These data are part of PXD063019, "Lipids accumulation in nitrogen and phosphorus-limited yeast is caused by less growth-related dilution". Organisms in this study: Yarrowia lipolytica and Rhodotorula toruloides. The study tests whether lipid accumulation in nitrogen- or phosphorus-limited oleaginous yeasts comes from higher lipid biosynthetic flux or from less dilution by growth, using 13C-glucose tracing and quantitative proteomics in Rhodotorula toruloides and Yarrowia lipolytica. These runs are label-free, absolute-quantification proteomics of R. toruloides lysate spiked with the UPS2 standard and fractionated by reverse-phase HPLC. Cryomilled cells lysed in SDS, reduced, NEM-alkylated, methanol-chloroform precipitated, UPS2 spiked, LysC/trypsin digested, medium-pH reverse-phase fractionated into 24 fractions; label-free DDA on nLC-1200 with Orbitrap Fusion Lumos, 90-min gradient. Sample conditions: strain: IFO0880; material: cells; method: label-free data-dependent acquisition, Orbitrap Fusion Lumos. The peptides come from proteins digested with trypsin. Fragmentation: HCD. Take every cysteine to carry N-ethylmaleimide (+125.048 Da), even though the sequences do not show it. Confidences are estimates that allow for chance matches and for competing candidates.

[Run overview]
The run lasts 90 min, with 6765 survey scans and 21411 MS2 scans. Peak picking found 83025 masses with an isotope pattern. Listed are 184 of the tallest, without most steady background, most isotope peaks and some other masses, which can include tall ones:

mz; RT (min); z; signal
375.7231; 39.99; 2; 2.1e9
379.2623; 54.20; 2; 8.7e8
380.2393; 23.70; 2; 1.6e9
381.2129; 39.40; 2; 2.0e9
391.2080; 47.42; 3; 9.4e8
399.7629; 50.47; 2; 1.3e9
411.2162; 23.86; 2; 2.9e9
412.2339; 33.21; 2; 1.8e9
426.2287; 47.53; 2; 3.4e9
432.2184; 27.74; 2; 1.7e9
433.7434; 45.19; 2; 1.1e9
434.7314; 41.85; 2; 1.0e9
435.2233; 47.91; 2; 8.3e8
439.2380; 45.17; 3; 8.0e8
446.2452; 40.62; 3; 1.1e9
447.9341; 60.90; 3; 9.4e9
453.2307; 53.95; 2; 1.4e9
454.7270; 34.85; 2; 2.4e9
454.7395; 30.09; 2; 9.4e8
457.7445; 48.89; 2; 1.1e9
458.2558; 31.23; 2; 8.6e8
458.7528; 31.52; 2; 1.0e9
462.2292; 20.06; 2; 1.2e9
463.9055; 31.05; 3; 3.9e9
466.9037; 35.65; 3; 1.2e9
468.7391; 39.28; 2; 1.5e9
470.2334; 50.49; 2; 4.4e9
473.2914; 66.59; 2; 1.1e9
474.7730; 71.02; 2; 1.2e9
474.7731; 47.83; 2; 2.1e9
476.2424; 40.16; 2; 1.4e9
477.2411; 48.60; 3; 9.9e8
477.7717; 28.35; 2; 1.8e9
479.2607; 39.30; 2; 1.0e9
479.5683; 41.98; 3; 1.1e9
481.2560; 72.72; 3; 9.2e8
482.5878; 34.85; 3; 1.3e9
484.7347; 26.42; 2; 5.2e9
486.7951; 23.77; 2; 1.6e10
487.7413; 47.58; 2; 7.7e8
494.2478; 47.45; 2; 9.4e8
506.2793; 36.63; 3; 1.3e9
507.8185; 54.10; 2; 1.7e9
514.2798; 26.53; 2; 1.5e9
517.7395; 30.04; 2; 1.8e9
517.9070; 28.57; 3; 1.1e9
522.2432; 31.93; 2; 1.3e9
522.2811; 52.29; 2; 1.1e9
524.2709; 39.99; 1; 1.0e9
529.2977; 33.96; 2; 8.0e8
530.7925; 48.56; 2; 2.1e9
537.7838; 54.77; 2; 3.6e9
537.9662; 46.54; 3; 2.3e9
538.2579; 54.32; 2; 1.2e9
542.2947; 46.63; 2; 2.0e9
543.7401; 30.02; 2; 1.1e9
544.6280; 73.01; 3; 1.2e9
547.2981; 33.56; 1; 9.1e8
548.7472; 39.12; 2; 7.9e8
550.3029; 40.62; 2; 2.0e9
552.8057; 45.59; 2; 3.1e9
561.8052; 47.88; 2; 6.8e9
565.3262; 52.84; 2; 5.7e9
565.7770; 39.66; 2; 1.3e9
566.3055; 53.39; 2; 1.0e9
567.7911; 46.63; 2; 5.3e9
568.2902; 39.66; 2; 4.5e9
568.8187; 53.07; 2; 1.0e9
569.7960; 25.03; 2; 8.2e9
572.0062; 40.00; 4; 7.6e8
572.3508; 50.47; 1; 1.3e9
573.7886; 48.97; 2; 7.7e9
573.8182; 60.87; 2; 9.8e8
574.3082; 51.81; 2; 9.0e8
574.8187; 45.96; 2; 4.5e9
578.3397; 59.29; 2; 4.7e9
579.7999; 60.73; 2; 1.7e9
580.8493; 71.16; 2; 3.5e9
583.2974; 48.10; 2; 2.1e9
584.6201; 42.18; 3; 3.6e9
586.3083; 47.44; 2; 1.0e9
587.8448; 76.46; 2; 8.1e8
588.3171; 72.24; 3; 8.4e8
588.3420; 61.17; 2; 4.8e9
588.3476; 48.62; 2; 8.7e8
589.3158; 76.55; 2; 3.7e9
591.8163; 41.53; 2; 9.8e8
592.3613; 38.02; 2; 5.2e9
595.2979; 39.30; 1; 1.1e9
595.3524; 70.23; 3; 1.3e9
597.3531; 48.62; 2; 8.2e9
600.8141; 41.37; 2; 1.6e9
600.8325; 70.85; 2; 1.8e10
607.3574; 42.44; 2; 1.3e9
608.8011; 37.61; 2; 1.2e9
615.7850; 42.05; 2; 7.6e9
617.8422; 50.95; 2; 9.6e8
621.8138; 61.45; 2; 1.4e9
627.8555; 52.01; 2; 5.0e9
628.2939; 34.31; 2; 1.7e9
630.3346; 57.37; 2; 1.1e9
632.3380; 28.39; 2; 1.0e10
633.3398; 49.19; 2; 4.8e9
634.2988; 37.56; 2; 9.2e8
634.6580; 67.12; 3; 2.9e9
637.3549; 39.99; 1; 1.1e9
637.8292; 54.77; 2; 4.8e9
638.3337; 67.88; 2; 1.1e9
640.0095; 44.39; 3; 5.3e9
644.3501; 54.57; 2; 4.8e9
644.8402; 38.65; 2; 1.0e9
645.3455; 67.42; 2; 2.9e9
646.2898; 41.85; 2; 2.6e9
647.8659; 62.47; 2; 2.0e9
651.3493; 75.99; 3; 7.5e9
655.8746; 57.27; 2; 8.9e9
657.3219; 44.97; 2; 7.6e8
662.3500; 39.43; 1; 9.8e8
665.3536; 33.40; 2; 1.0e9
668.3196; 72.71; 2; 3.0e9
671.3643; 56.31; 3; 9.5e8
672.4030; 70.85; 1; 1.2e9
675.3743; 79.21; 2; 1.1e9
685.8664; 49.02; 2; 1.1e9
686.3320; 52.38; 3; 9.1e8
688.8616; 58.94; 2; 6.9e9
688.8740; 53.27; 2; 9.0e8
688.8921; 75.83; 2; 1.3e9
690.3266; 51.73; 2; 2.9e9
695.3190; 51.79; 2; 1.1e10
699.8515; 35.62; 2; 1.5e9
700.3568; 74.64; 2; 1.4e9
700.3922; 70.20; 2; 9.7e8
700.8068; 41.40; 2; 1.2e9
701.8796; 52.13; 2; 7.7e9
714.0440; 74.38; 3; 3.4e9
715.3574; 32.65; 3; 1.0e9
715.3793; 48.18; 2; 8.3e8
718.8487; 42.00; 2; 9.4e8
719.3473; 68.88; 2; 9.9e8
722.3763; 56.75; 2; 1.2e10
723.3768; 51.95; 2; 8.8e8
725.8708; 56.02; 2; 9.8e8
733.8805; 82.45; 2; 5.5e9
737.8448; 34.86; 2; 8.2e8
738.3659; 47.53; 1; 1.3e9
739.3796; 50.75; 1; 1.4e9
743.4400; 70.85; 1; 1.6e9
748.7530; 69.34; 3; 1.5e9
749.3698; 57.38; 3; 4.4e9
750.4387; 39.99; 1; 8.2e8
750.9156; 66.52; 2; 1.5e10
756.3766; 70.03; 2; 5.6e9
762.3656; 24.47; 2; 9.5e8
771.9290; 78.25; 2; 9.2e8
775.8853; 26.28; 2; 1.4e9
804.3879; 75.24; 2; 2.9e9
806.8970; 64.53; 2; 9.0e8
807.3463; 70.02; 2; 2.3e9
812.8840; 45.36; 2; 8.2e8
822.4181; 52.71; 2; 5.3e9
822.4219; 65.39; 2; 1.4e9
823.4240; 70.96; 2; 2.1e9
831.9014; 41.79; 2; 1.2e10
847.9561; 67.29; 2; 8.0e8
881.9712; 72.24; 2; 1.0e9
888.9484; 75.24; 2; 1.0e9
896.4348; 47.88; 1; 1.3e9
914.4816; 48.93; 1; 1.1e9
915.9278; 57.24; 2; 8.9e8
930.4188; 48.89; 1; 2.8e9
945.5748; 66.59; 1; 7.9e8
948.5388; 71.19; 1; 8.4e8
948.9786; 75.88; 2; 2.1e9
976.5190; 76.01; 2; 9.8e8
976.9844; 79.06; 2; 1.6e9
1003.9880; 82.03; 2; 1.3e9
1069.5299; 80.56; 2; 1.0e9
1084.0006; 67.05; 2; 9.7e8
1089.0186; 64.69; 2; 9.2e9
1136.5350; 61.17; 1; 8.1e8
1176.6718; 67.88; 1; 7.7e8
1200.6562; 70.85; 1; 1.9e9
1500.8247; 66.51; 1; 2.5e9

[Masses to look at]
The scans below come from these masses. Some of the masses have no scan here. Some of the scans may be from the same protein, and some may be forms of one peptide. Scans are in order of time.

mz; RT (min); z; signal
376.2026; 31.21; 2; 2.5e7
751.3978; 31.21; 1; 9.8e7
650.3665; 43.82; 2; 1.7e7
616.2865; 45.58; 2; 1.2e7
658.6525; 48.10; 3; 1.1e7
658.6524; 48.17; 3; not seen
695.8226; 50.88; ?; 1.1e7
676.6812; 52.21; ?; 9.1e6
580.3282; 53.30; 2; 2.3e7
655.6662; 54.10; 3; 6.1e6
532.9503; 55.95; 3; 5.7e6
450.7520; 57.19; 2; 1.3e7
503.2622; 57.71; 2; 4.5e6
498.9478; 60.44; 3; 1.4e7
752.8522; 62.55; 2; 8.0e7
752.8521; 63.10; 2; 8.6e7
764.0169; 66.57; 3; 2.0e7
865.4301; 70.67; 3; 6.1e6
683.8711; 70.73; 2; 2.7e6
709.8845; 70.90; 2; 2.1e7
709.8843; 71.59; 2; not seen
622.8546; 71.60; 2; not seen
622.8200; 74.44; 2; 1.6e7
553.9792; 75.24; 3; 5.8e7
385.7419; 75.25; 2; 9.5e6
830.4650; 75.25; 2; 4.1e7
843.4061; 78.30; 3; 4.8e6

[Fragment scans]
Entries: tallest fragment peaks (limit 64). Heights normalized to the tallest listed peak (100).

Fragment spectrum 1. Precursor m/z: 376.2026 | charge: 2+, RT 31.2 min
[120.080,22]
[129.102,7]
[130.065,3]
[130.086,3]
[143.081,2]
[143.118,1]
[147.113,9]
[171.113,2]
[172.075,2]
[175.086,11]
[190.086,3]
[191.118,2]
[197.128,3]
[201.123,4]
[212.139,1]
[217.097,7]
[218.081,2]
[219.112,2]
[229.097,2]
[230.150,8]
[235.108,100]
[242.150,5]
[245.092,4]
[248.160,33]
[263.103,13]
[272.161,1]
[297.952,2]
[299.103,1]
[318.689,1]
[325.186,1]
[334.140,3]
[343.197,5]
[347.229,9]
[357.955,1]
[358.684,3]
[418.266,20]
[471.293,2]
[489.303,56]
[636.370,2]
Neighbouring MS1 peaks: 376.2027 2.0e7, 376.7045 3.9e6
Peak annotations:
mz,ion
120.080,imm. F
129.102,y1-18
130.086,y1-17
143.081,AA internal
143.118,AV-28 internal
147.113,y1
171.113,AV internal
191.118,FA-28 internal
201.123,y4-17(2+)
219.112,FA internal
230.150,y2-18
235.108,a2
242.150,AAV internal
245.092,b2-18
248.160,y2
263.103,b2
272.161,AVT internal
318.689,y6(2+)
334.140,b3
343.197,AAVT internal
347.229,y3
418.266,y4
471.293,y5-18
489.303,y5
636.370,y6
Ranked matches:
  DFAAVTK, probability 95%

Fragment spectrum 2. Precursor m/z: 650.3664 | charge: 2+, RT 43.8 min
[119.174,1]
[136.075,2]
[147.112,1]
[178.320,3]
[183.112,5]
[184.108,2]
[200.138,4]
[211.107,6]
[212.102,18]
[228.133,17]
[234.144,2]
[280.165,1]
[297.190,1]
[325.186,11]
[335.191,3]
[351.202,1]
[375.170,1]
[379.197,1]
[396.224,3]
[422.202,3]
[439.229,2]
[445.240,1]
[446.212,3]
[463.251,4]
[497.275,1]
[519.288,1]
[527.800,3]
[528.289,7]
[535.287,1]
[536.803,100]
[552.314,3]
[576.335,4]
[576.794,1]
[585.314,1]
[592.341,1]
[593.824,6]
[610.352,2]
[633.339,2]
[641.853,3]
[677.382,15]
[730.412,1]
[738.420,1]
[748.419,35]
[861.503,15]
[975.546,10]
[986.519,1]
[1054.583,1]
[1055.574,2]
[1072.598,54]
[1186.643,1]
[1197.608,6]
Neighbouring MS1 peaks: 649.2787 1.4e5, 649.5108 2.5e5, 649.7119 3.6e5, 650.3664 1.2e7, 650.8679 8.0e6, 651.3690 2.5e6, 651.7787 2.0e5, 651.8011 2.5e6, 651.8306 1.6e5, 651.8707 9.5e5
Peak annotations:
mz,ion
147.112,y1
184.108,NP-28 internal
200.138,a2
211.107,b2-17
212.102,NP internal
228.133,b2
234.144,y2
297.190,a3
325.186,b3
335.191,y3
396.224,PNIA internal
422.202,b4-17
439.229,b4
445.240,y4-18
463.251,y4
527.800,y10-18(2+)
528.289,y10-17(2+)
535.287,b5-17
536.803,y10(2+)
552.314,b5
576.335,y5
585.314,y11-17(2+)
593.824,y11(2+)
610.352,PNIATI internal
641.853,precursor-17(2+)
677.382,y6
730.412,y7-18
748.419,y7
861.503,y8
975.546,y9
1054.583,y10-18
1055.574,y10-17
1072.598,y10
1186.643,y11
Ranked matches:
  INPNIATIQTSK, probability 99%

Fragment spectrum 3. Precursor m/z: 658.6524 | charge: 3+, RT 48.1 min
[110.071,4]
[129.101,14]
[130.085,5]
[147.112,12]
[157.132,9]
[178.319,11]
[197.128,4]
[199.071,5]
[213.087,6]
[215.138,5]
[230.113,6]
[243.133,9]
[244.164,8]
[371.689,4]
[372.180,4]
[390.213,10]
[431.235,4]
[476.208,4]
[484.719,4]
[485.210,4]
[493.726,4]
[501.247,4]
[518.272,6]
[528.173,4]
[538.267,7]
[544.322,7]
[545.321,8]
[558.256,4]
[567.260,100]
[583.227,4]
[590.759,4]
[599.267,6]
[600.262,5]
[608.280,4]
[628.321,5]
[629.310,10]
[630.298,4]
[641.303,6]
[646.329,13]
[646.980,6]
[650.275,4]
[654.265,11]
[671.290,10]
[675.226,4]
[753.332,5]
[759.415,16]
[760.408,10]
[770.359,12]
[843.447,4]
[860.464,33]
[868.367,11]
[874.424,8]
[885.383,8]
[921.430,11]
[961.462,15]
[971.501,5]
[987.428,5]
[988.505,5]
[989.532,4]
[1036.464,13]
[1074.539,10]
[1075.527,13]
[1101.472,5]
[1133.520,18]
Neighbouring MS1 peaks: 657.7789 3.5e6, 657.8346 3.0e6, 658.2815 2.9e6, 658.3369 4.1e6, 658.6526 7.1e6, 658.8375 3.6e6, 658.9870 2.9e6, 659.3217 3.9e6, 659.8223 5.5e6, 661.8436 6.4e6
Peak annotations:
mz,ion
110.071,imm. H
129.101,y1-18
130.085,y1-17
147.112,y1
390.213,y3
484.719,b9-18(2+)
485.210,b9-17(2+)
493.726,b9(2+)
501.247,y4-17
518.272,y4
583.227,b5-17
599.267,b11-18(2+)
600.262,b5
608.280,b11(2+)
629.310,y5-17
646.329,y5
654.265,b6-17
671.290,b6
753.332,b7-17
759.415,y6
770.359,b7
843.447,y7-17
860.464,y7
868.367,b8-17
885.383,b8
971.501,y8-17
988.505,y8
Ranked matches:
  QNHGYAVDTQTLQQGWK, probability 99%

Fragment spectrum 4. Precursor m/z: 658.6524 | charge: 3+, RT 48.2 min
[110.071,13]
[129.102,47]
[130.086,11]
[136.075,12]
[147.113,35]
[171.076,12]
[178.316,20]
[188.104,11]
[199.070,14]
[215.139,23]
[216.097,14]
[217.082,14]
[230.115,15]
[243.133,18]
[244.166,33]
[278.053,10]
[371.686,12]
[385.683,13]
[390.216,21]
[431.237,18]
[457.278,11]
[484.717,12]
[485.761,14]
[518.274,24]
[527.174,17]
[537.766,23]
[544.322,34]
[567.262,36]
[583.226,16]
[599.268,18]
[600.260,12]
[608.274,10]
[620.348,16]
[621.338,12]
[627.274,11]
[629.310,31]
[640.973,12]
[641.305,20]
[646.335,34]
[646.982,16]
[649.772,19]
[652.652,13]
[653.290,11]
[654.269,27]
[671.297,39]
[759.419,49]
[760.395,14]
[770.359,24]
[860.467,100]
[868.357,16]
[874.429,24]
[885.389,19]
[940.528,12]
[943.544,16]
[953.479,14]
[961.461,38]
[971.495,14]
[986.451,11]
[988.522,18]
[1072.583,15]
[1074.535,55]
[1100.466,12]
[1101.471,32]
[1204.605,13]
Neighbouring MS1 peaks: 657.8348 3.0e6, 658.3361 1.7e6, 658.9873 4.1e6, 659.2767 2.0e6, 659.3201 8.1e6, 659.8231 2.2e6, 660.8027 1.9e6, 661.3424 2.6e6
The same precursor as scan 3 and at about the same time. Recurring here: that scan's b11(2+), y1, y3, y4, y5, y6, y7 and y8.
Peak annotations:
mz,ion
110.071,imm. H
129.102,y1-18
130.086,y1-17
136.075,imm. Y
147.113,y1
199.070,DT-18 internal
215.139,TL internal
217.082,DT internal
230.115,TQ internal
385.683,b7(2+)
390.216,y3
484.717,b9-18(2+)
485.761,y8-18(2+)
518.274,y4
583.226,b5-17
599.268,b11-18(2+)
600.260,b5
608.274,b11(2+)
629.310,y5-17
646.335,y5
652.652,precursor-18(3+)
653.290,b6-18
654.269,b6-17
671.297,b6
759.419,y6
760.395,y13-18(2+)
770.359,b7
860.467,y7
868.357,b8-17
885.389,b8
971.495,y8-17
986.451,b9
988.522,y8
1204.605,y10
Ranked matches:
  QNHGYAVDTQTLQQGWK, probability 99%

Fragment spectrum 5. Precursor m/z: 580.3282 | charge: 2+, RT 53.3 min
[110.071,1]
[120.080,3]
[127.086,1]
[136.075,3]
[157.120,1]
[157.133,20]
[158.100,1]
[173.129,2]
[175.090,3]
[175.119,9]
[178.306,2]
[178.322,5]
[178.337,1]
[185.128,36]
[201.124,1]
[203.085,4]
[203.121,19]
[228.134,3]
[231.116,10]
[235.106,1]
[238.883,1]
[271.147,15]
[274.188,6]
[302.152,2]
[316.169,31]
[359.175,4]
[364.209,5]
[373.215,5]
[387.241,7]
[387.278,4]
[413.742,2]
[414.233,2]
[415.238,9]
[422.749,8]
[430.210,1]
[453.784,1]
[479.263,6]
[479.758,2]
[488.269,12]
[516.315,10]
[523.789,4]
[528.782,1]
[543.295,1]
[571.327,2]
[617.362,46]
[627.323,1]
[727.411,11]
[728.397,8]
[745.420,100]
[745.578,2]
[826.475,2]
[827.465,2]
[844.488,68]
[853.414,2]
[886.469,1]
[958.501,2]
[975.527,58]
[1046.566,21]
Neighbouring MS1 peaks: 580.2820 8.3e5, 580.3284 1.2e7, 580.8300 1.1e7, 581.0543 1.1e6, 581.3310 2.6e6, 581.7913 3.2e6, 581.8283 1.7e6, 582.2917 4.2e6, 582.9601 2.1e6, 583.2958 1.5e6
Peak annotations:
mz,ion
157.133,a2
175.090,AM-28 internal
175.119,y1
185.128,b2
203.085,AM internal
203.121,MV-28 internal
228.134,VQ internal
231.116,MV internal
274.188,y2
302.152,AMV internal
316.169,b3
359.175,MVQ internal
364.209,y6-18(2+)
373.215,y6(2+)
387.241,a4
413.742,y7-18(2+)
414.233,y7-17(2+)
415.238,b4
422.749,y7(2+)
430.210,AMVQ internal
479.263,y8-18(2+)
479.758,y8-17(2+)
488.269,y8(2+)
516.315,y4
523.789,y9(2+)
543.295,b5
571.327,precursor-18(2+)
617.362,y5
627.323,b6-17
727.411,y6-18
728.397,y6-17
745.420,y6
826.475,y7-18
827.465,y7-17
844.488,y7
886.469,b8
958.501,y8-17
975.527,y8
1046.566,y9
Ranked matches:
  LAMVQTEIVR, probability 99%

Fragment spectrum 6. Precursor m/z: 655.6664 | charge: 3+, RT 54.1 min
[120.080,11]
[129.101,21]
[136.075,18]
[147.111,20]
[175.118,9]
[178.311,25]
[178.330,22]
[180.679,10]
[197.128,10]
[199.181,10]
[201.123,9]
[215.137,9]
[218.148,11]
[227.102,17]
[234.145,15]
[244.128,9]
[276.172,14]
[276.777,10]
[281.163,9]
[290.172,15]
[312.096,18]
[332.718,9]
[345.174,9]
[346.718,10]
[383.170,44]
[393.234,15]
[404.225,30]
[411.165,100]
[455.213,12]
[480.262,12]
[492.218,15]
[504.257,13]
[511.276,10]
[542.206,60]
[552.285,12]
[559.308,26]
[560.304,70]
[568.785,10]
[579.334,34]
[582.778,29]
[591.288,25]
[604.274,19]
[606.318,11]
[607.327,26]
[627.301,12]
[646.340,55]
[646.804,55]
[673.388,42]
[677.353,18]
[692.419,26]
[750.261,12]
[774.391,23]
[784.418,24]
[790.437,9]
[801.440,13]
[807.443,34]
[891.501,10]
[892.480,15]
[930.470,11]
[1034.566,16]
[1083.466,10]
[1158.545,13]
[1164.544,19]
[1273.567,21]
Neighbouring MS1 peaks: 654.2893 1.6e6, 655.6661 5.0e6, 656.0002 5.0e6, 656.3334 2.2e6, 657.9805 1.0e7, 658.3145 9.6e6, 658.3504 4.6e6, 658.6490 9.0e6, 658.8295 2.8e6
Peak annotations:
mz,ion
120.080,b2-17(2+)
129.101,y1-18
147.111,y1
201.123,y2-17
218.148,y2
281.163,b5-18(2+)
290.172,b5(2+)
346.718,b6(2+)
393.234,b3
404.225,b7(2+)
480.262,b4
560.304,y6
579.334,b5
582.778,b9(2+)
646.804,b10(2+)
673.388,y7
692.419,b6
784.418,y8-17
801.440,y8
807.443,b7
1158.545,y10
1164.544,b9
1273.567,y11
Ranked matches:
  RVHSVIDCEQLGADVAK, probability 99%

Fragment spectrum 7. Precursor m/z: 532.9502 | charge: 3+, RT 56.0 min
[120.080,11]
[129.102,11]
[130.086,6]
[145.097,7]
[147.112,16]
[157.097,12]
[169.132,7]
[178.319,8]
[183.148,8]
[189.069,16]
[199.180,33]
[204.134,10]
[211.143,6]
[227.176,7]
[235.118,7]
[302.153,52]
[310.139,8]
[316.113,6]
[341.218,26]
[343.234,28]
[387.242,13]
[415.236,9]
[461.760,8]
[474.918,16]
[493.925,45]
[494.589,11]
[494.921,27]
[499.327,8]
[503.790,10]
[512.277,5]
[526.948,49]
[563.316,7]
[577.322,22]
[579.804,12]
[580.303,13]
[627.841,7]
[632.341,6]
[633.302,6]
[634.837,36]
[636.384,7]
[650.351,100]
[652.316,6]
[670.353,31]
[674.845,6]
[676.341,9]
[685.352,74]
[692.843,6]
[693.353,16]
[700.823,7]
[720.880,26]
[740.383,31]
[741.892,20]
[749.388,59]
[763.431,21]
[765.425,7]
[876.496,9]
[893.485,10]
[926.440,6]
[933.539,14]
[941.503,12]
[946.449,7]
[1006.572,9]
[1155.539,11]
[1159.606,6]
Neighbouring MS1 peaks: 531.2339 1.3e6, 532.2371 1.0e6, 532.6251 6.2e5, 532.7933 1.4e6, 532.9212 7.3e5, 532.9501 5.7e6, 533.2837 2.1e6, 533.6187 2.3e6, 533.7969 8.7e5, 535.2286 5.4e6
Peak annotations:
mz,ion
120.080,imm. F
129.102,a2
130.086,y1-17
147.112,y1
157.097,b2
343.234,y3
499.327,y5
503.790,y9(2+)
526.948,precursor-18(3+)
577.322,y10(2+)
634.837,y11(2+)
636.384,y6
670.353,y12(2+)
676.341,b13(2+)
720.880,y13(2+)
740.383,y14-18(2+)
749.388,y14(2+)
765.425,y7
893.485,y8
1006.572,y9
1155.539,b11
Ranked matches:
  VGTADFLQEHGVPVK, probability 99%

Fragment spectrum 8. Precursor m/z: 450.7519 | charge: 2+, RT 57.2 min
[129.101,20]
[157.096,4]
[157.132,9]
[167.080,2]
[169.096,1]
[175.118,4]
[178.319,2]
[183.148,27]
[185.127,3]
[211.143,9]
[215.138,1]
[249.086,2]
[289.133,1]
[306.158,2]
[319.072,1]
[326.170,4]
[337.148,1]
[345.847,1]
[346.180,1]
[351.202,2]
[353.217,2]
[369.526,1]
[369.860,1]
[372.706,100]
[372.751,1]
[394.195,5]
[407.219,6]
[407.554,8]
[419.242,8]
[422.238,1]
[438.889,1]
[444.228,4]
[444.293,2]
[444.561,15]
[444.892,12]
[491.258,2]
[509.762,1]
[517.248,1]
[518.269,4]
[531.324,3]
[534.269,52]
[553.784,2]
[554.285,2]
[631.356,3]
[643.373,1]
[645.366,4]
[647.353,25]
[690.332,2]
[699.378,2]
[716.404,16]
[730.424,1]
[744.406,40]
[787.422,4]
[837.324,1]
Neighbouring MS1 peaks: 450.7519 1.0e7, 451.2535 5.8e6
Peak annotations:
mz,ion
129.101,a2
157.096,b2
175.118,y1
183.148,PI-28 internal
211.143,PI internal
289.133,y2-17
306.158,y2
326.170,PID internal
372.706,y6(2+)
419.242,y3
422.238,y7(2+)
517.248,y4-17
534.269,y4
647.353,y5
744.406,y6
Ranked matches:
  GVPIDIMR, probability 99%

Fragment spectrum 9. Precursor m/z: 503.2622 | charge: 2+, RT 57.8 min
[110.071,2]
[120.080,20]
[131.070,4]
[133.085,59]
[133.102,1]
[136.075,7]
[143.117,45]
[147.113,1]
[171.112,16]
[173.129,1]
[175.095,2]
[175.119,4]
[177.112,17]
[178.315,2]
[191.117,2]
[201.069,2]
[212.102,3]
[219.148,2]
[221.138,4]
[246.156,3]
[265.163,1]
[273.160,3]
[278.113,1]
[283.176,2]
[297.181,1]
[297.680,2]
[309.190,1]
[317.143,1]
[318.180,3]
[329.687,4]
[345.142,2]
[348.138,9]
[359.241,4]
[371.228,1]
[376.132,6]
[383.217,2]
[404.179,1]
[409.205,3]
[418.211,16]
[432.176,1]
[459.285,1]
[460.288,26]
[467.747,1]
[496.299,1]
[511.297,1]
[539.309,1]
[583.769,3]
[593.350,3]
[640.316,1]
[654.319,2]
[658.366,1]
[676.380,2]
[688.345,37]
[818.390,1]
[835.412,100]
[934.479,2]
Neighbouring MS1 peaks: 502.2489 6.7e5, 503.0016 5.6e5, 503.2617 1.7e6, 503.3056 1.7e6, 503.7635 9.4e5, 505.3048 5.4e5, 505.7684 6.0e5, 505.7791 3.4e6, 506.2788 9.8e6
Peak annotations:
mz,ion
120.080,imm. F
143.117,a2
171.112,b2
175.119,y1
246.156,y2
318.180,b3
348.138,FC-28 internal
359.241,y3
376.132,FC internal
409.205,y6-18(2+)
418.211,y6(2+)
460.288,y4
467.747,y7(2+)
688.345,y5
818.390,y6-17
835.412,y6
934.479,y7
Ranked matches:
  AVFCTLAR, probability 99%

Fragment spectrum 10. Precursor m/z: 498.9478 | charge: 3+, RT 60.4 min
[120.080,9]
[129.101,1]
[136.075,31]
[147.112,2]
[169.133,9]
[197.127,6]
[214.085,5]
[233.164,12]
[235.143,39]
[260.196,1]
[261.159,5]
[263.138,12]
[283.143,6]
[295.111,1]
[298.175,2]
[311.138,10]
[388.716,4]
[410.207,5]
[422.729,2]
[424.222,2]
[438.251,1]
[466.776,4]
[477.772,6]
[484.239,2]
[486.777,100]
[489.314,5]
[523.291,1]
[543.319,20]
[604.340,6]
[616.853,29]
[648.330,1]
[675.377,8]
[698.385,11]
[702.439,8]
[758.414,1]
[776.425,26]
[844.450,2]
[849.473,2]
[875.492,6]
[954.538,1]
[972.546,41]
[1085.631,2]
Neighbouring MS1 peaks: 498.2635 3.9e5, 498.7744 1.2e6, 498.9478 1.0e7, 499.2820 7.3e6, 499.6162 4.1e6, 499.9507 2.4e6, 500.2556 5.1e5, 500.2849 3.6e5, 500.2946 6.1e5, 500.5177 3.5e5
Peak annotations:
mz,ion
120.080,imm. F
129.101,y1-18
136.075,imm. Y
147.112,y1
169.133,PV-28 internal
197.127,PV internal
233.164,FL-28 internal
235.143,a2
261.159,FL internal
263.138,b2
283.143,YF-28 internal
298.175,PVT internal
311.138,YF internal
388.716,y7(2+)
410.207,b3
424.222,YFL internal
438.251,y8(2+)
477.772,y9-18(2+)
484.239,PVTAD internal
486.777,y9(2+)
489.314,y4
523.291,b4
543.319,y10(2+)
604.340,y5
616.853,y11(2+)
675.377,y6
698.385,y12(2+)
758.414,y7-18
776.425,y7
875.492,y8
954.538,y9-18
972.546,y9
1085.631,y10
Ranked matches:
  VYFLPVTADSVRK, probability 99%

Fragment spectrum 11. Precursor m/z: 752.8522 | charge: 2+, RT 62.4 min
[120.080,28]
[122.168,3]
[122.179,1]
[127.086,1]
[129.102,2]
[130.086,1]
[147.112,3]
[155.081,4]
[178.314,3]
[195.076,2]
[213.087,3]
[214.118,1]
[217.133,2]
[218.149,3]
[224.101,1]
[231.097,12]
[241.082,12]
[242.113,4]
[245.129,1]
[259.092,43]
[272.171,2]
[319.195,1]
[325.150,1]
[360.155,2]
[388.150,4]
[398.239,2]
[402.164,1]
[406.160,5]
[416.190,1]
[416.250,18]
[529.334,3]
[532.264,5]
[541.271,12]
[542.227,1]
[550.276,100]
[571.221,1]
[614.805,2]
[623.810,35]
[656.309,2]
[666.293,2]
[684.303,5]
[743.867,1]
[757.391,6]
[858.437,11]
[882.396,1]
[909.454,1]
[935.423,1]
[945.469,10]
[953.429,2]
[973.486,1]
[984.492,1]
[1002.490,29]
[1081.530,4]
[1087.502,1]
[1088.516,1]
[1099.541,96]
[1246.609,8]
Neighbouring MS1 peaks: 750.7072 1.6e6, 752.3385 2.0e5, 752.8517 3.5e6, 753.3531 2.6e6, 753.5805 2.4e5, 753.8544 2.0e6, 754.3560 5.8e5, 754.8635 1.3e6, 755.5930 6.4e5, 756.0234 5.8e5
Peak annotations:
mz,ion
120.080,imm. F
127.086,PG-28 internal
129.102,y1-18
130.086,y1-17
147.112,y1
155.081,PG internal
217.133,FP-28 internal
218.149,y2
224.101,PGS-18 internal
231.097,a2
241.082,b2-18
242.113,PGS internal
245.129,FP internal
259.092,b2
319.195,y3
388.150,b3-18
398.239,y4-18
406.160,b3
416.250,y4
529.334,y5
541.271,y10-18(2+)
542.227,b5-18
550.276,y10(2+)
571.221,PGSTC internal
614.805,y11-18(2+)
623.810,y11(2+)
684.303,PGSTCL internal
757.391,y6
858.437,y7
945.469,y8
1002.490,y9
1081.530,y10-18
1099.541,y10
1246.609,y11
Ranked matches:
  EEFPGSTCLPTAK, probability 99%

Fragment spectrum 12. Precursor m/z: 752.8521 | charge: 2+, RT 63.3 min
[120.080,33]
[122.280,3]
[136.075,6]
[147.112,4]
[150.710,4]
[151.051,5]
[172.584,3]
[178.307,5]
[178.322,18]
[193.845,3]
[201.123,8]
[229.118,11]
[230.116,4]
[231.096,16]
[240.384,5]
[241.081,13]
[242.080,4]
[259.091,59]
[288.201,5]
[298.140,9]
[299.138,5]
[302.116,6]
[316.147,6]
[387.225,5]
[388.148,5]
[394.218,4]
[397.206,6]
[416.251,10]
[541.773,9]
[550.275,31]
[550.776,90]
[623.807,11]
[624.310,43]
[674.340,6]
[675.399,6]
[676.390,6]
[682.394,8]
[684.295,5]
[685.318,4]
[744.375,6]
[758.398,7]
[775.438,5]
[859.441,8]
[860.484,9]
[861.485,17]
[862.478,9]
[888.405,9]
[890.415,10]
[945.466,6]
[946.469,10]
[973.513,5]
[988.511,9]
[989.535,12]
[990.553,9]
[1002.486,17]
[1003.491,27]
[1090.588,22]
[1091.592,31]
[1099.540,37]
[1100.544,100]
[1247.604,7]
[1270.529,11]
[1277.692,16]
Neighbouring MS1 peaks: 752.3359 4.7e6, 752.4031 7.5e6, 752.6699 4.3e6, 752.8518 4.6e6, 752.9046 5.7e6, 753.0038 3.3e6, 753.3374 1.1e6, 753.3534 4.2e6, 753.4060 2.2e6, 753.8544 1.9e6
The same precursor as scan 11. Recurring here: that scan's b2, y1, y4, y8, y9, y10, y10(2+) and y11(2+).
Peak annotations:
mz,ion
120.080,imm. F
147.112,y1
201.123,y2-17
231.096,a2
241.081,b2-18
259.091,b2
388.148,b3-18
416.251,y4
550.275,y10(2+)
623.807,y11(2+)
684.295,PGSTCL internal
945.466,y8
1002.486,y9
1099.540,y10
Ranked matches:
  EEFPGSTCLPTAK, probability 99%

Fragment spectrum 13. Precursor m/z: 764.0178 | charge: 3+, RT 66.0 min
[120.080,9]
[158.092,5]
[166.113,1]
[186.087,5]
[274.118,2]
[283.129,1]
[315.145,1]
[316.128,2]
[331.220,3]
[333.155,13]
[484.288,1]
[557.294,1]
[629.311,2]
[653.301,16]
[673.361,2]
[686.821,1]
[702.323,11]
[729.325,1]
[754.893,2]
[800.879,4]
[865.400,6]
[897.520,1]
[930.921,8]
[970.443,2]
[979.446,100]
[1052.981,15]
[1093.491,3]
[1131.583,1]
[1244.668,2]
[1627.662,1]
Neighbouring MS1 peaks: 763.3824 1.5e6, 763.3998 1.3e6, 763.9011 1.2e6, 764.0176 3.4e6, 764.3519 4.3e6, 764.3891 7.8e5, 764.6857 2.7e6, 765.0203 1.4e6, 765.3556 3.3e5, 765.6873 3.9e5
Peak annotations:
mz,ion
120.080,imm. F
158.092,a2
166.113,y2(2+)
186.087,b2
315.145,b3-18
316.128,b3-17
331.220,y2
333.155,b3
629.311,y10(2+)
653.301,y16(3+)
686.821,y11(2+)
702.323,y17(3+)
800.879,y13(2+)
865.400,y14(2+)
930.921,y15(2+)
970.443,y16-18(2+)
979.446,y16(2+)
1052.981,y17(2+)
Ranked matches:
  NAFPMEEVDEELQNPTDRR, probability 90%

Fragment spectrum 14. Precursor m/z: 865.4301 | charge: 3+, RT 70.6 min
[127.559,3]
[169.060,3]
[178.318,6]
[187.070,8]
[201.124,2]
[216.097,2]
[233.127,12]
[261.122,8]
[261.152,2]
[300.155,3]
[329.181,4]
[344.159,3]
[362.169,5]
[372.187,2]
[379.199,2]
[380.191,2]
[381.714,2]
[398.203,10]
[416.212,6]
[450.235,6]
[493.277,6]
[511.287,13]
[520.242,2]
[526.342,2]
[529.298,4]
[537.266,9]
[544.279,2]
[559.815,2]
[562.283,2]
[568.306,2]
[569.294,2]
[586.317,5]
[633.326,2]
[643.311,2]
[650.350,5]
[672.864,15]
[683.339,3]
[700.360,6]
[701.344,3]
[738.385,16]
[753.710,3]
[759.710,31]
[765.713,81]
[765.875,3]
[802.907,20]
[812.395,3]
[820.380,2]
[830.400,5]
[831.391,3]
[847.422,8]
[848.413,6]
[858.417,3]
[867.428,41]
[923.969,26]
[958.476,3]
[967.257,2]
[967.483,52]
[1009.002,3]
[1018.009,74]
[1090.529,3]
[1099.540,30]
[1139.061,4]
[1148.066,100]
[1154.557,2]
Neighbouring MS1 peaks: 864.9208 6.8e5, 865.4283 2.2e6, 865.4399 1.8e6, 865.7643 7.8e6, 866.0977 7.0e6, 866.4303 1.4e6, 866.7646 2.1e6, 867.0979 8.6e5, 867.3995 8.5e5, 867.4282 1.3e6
Peak annotations:
mz,ion
169.060,b2-18
187.070,b2
201.124,SL internal
233.127,PY-28 internal
261.122,PY internal
300.155,b3
344.159,PYT-18 internal
362.169,PYT internal
379.199,b4-18
381.714,y7(2+)
559.815,y11(2+)
562.283,PYTSL internal
643.311,b6-18
672.864,y13(2+)
738.385,y14(2+)
765.713,y21(3+)
802.907,y15(2+)
858.417,y16-18(2+)
867.428,y16(2+)
923.969,y17(2+)
958.476,y18-18(2+)
967.483,y18(2+)
1009.002,y19-18(2+)
1018.009,y19(2+)
1090.529,y20-18(2+)
1099.540,y20(2+)
1139.061,y21-18(2+)
1148.066,y21(2+)
Ranked matches:
  EGLPYTSLEEMPEGSVIGTSSVRR, probability 99%

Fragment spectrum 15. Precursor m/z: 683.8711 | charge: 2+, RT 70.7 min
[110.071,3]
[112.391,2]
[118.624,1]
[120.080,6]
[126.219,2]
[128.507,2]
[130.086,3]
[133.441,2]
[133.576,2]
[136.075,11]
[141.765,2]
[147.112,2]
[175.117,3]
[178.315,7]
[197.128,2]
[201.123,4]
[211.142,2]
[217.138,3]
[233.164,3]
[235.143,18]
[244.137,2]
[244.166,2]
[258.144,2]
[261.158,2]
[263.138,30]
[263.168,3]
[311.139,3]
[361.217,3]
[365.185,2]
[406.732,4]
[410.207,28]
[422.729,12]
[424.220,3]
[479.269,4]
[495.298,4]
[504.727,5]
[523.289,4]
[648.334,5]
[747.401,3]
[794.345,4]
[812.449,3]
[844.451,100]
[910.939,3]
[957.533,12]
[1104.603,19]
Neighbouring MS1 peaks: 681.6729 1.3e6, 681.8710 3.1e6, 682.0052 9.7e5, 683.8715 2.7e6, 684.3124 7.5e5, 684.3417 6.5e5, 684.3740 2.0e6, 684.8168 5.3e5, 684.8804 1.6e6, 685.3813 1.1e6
Against scan 10, the neutral mass is about 128.09 Da lighter. The peaks in common include that scan's b2, b3 and b4. Shifted by that mass, divided by the ion's charge: scan 10's y4 to 361.217 (y3 here), y7 to 648.334 (y6 here), y8 to 747.401 (y7 here), y9 to 844.451 (y8 here), y9(2+) to 422.729 (y8(2+) here).
Peak annotations:
mz,ion
120.080,imm. F
136.075,imm. Y
175.117,y1
197.128,PV internal
201.123,VT internal
211.142,LP internal
233.164,FL-28 internal
235.143,a2
261.158,FL internal
263.138,b2
311.139,YF internal
361.217,y3
410.207,b3
422.729,y8(2+)
424.220,YFL internal
479.269,y9(2+)
495.298,a4
523.289,b4
648.334,y6
747.401,y7
844.451,y8
957.533,y9
1104.603,y10
Ranked matches:
  VYFLPVTADSVR, probability 99%

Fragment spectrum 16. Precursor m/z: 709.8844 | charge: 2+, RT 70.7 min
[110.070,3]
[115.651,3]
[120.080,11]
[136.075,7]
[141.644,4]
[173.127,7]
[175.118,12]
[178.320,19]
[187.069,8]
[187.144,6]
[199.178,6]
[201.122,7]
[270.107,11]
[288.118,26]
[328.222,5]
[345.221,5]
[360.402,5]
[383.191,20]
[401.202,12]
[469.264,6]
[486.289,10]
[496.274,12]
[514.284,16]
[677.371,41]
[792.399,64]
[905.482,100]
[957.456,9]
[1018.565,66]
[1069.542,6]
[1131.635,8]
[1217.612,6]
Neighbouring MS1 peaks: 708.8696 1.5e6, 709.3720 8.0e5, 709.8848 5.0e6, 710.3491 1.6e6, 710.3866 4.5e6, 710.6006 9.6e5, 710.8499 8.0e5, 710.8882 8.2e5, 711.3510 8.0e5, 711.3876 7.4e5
Peak annotations:
mz,ion
120.080,imm. F
175.118,y1
187.069,b2
270.107,b3-18
288.118,b3
328.222,TLL internal
345.221,y3
383.191,b4-18
401.202,b4
486.289,a5
496.274,b5-18
514.284,b5
677.371,y6
792.399,y7
905.482,y8
1018.565,y9
1131.635,y10
Ranked matches:
  GETLLLDGQFVAR, probability 99%

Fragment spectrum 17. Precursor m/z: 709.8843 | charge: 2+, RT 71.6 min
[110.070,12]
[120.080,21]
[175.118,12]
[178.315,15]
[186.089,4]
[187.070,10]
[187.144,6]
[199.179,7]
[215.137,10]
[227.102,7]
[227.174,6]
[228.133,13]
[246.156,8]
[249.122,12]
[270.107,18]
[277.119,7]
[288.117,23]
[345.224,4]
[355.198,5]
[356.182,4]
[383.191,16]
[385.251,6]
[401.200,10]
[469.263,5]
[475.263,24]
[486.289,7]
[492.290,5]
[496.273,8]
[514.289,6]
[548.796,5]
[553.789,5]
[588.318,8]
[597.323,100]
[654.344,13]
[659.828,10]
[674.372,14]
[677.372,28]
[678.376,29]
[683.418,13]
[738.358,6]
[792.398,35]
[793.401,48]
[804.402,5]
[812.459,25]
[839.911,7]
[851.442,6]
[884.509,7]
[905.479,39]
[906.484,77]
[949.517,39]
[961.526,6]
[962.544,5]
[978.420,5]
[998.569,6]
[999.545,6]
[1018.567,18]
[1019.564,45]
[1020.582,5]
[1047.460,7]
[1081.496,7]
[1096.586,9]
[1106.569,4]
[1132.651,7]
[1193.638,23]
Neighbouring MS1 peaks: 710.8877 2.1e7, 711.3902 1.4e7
The same precursor as scan 16. Shared peaks include scan 16's b4, b5, y1, y3, y6, y7, y8 and y9.
Peak annotations:
mz,ion
120.080,imm. F
175.118,y1
187.070,b2
246.156,y2
270.107,b3-18
288.117,b3
345.224,y3
383.191,b4-18
401.200,b4
475.263,y4-17
486.289,a5
492.290,y4
496.273,b5-18
514.289,b5
677.372,y6
792.398,y7
905.479,y8
1018.567,y9
Ranked matches:
  GETLLLDGQFVAR, probability 99%

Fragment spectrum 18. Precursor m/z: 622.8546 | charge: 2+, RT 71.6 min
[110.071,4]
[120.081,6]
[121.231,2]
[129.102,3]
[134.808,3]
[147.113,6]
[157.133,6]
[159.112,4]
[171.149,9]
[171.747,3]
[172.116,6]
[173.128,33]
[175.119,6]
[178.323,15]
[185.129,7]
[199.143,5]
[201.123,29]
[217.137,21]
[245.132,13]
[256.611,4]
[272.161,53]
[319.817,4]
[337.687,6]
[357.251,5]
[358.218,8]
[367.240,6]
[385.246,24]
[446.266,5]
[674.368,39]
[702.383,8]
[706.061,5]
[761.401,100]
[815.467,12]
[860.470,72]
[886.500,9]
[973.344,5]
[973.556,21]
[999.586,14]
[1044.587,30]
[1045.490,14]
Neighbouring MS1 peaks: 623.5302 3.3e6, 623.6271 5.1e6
Peak annotations:
mz,ion
157.133,LA-28 internal
173.128,a2
175.119,y1
185.129,LA internal
201.123,b2
272.161,b3
337.687,y6(2+)
357.251,a4
367.240,b4-18
385.246,b4
674.368,y6
761.401,y7
860.470,y8
973.556,y9
1044.587,y10
Ranked matches:
  SLALVSPMASLR, probability 99%

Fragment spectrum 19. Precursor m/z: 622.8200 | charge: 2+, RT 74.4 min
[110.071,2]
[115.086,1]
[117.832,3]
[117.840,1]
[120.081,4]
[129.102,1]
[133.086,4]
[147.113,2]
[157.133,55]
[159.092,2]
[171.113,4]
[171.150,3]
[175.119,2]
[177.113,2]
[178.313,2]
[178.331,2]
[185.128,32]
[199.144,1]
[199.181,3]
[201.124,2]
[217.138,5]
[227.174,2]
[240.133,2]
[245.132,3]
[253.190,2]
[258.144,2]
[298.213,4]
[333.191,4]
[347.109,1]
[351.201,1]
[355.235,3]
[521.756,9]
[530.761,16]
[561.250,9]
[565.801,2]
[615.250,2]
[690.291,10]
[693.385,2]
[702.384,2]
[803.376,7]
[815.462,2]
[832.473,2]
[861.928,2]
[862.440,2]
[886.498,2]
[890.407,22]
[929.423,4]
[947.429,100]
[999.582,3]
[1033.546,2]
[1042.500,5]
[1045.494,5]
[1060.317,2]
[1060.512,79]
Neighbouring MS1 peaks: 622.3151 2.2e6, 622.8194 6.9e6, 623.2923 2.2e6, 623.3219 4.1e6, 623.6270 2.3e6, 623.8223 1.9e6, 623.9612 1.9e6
Peak annotations:
mz,ion
129.102,y1-18
147.113,y1
157.133,a2
159.092,imm. W
171.113,IG internal
185.128,b2
199.181,II-28 internal
201.124,SL internal
227.174,II internal
240.133,IGS-18 internal
258.144,IGS internal
298.213,b3
333.191,y2
355.235,b4
521.756,y8-18(2+)
530.761,y8(2+)
561.250,y3
690.291,y4
803.376,y5
890.407,y6
929.423,y7-18
947.429,y7
1042.500,y8-18
1060.512,y8
Ranked matches:
  AIIGSLECWK, probability 99%

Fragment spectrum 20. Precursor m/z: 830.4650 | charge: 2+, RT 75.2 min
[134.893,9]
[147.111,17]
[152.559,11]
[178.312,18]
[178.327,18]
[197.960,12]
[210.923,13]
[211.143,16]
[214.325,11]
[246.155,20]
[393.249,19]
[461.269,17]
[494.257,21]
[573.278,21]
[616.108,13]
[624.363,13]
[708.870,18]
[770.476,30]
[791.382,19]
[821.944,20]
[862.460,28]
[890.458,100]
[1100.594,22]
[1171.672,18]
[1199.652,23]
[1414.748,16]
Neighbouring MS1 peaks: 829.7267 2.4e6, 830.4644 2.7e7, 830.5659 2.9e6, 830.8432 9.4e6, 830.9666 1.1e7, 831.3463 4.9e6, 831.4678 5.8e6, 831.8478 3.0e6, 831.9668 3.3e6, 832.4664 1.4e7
Peak annotations:
mz,ion
147.111,y1
211.143,PL internal
461.269,y4
494.257,b9(2+)
573.278,b5
770.476,y7
791.382,b7
821.944,precursor-17(2+)
862.460,a8
890.458,b8
1100.594,b10
1199.652,b11
1414.748,b13
Ranked matches:
  RMAVDFAVPLVTNVK, probability 99%

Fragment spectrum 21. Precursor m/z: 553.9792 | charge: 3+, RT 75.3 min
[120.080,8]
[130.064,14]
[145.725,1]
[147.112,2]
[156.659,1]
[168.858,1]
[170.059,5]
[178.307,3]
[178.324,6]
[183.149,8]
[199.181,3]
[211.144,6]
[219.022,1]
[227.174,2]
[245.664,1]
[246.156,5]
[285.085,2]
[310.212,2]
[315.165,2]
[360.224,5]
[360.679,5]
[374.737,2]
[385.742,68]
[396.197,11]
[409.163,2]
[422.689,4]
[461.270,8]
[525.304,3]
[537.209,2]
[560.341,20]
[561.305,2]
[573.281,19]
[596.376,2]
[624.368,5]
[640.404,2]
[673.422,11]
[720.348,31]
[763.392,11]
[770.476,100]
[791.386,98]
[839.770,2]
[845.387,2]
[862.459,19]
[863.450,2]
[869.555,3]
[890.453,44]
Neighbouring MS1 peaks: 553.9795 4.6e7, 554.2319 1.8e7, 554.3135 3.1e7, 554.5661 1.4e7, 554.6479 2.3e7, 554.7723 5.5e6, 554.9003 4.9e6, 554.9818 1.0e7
Same neutral mass as scan 20, in a different charge state and at about the same time. Shared peaks include that scan's b5, b7, b8, y1, y4 and y7.
Peak annotations:
mz,ion
120.080,imm. F
147.112,y1
183.149,PL-28 internal
211.144,PL internal
310.212,VPL internal
315.165,VTN internal
360.224,y3
360.679,b6(2+)
385.742,y7(2+)
396.197,b7(2+)
461.270,y4
525.304,PLVTN internal
560.341,y5
573.281,b5
624.368,PLVTNV internal
673.422,y6
720.348,b6
763.392,a7
770.476,y7
791.386,b7
862.459,a8
890.453,b8
Ranked matches:
  RMAVDFAVPLVTNVK, probability 99%

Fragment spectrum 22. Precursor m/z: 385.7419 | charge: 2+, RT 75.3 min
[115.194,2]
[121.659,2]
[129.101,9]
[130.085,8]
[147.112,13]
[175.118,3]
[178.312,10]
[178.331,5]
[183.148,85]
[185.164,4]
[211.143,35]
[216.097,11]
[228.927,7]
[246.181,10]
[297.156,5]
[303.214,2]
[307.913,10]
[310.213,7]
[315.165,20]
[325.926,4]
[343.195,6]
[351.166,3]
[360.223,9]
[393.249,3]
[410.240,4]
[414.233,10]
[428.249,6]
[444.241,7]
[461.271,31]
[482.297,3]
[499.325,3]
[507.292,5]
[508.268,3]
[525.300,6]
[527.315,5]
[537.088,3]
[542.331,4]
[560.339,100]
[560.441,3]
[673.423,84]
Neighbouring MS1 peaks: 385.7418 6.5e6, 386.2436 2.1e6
Compared with scan 20, this peptide measures about 889.45 Da lighter. The two peak together, so the shorter may have broken off the longer in the ion source. The peaks in common include that scan's y1 and y4. Moved by the same mass: scan 20's b10 to 211.143 (b2 here), b11 to 310.213 (b3 here), b13 to 525.300 (b5 here).
Peak annotations:
mz,ion
129.101,y1-18
130.085,y1-17
147.112,y1
183.148,a2
211.143,b2
216.097,TN internal
246.181,y2
297.156,VTN-18 internal
310.213,b3
315.165,VTN internal
343.195,y3-17
360.223,y3
393.249,b4-18
414.233,VTNV internal
428.249,LVTN internal
444.241,y4-17
461.271,y4
507.292,b5-18
525.300,b5
542.331,y5-18
560.339,y5
673.423,y6
Ranked matches:
  PLVTNVK, probability 99%

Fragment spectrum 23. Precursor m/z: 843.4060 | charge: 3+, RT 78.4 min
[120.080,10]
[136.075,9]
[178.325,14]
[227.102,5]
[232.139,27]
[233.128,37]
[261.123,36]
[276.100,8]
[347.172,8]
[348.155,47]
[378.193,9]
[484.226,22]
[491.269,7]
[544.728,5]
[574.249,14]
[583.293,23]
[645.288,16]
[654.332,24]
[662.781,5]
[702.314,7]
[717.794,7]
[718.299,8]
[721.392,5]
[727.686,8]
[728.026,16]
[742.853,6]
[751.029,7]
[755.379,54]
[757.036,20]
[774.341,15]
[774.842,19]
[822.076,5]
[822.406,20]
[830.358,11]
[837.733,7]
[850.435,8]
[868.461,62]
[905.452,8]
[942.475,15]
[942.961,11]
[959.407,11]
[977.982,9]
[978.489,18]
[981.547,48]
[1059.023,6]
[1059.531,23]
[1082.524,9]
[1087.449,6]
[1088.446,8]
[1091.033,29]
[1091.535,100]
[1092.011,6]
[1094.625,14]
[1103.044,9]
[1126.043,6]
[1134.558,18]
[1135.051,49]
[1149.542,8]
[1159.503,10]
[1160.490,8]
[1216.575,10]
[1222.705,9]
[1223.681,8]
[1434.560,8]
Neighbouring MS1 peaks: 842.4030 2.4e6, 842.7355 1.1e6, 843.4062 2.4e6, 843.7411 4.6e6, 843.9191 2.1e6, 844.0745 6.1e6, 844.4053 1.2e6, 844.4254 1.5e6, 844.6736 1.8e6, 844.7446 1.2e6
Peak annotations:
mz,ion
136.075,imm. Y
227.102,PE internal
232.139,y2
233.128,a2
261.123,b2
276.100,M(ox)Q internal
347.172,y3
348.155,b3
378.193,y7(2+)
484.226,y4
491.269,y9(2+)
574.249,b5
583.293,y5
645.288,b6
654.332,y6
702.314,b7
727.686,y20(3+)
728.026,y20(3+) isotope
755.379,y7
822.076,precursor-64(3+)
830.358,b8
837.733,precursor-17(3+)
868.461,y8
905.452,y16-17(2+)
942.475,y17(2+)
959.407,b9
977.982,y18(2+)
978.489,y18(2+) isotope
981.547,y9
1082.524,b20-18(2+)
1088.446,b10
1091.033,y20(2+)
1091.535,b20(2+)
1094.625,y10
1126.043,y21-17(2+)
1134.558,y21(2+)
1159.503,b11
1222.705,y11
1434.560,b13
Ranked matches:
  PYSPEAGQEEAM(ox)QLLLTAVHDGR, probability 99%

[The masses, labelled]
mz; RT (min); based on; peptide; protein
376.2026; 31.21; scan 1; DFAAVTK; Ammonium-dependent carbamoyl phosphate synthetase (A0A2T0A411)
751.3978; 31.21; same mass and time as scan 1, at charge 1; DFAAVTK; Ammonium-dependent carbamoyl phosphate synthetase (A0A2T0A411)
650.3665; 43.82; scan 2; INPNIATIQTSK; a variant or close relative of Ammonium-dependent carbamoyl phosphate synthetase (A0A2T0A411)
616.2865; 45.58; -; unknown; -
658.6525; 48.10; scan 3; QNHGYAVDTQTLQQGWK; Ammonium-dependent carbamoyl phosphate synthetase (A0A2T0A411)
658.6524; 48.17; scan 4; QNHGYAVDTQTLQQGWK; Ammonium-dependent carbamoyl phosphate synthetase (A0A2T0A411)
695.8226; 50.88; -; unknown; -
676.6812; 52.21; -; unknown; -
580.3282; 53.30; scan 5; LAMVQTEIVR; hydroxymethylbilane synthase (A0A0K3CFZ1)
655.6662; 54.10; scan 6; RVHSVIDCEQLGADVAK; hydroxymethylbilane synthase (A0A0K3CFZ1)
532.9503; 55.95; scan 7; VGTADFLQEHGVPVK; Ammonium-dependent carbamoyl phosphate synthetase (A0A2T0A411)
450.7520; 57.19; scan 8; GVPIDIMR; Ammonium-dependent carbamoyl phosphate synthetase (A0A2T0A411)
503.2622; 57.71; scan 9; AVFCTLAR; hydroxymethylbilane synthase (A0A0K3CFZ1)
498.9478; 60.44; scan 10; VYFLPVTADSVRK; Ammonium-dependent carbamoyl phosphate synthetase (A0A2T0A411)
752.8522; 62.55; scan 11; EEFPGSTCLPTAK; Ammonium-dependent carbamoyl phosphate synthetase (A0A2T0A411)
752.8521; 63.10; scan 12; EEFPGSTCLPTAK; Ammonium-dependent carbamoyl phosphate synthetase (A0A2T0A411)
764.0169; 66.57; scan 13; NAFPMEEVDEELQNPTDRR; Ammonium-dependent carbamoyl phosphate synthetase (A0A2T0A411)
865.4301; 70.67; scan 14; EGLPYTSLEEMPEGSVIGTSSVRR; hydroxymethylbilane synthase (A0A0K3CFZ1)
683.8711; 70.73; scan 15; VYFLPVTADSVR; Ammonium-dependent carbamoyl phosphate synthetase (A0A2T0A411)
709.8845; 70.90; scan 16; GETLLLDGQFVAR; Ammonium-dependent carbamoyl phosphate synthetase (A0A2T0A411)
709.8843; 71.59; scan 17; GETLLLDGQFVAR; Ammonium-dependent carbamoyl phosphate synthetase (A0A2T0A411)
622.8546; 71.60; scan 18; SLALVSPMASLR; Ammonium-dependent carbamoyl phosphate synthetase (A0A2T0A411)
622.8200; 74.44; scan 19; AIIGSLECWK; hydroxymethylbilane synthase (A0A0K3CFZ1)
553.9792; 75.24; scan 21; RMAVDFAVPLVTNVK; Ammonium-dependent carbamoyl phosphate synthetase (A0A2T0A411)
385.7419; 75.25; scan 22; PLVTNVK; Ammonium-dependent carbamoyl phosphate synthetase (A0A2T0A411)
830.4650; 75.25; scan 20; RMAVDFAVPLVTNVK; Ammonium-dependent carbamoyl phosphate synthetase (A0A2T0A411)
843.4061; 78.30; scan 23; PYSPEAGQEEAM(ox)QLLLTAVHDGR; Ammonium-dependent carbamoyl phosphate synthetase (A0A2T0A411)

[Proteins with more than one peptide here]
- Scans 1, 2, 3, 4, 7, 8, 10, 11, 12, 13, 15, 16, 17, 18, 20, 21, 22 and 23: 14 peptides of Ammonium-dependent carbamoyl phosphate synthetase (AAT19DRAFT_16681, A0A2T0A411) or of its close relatives.
- Scans 5, 6, 9, 14 and 19: 5 peptides of hydroxymethylbilane synthase (FGENESH: predicted gene_6.213, A0A0K3CFZ1). These scans cover residues 61-70, 158-181, 265-274 and 454-478 of its 566 residues.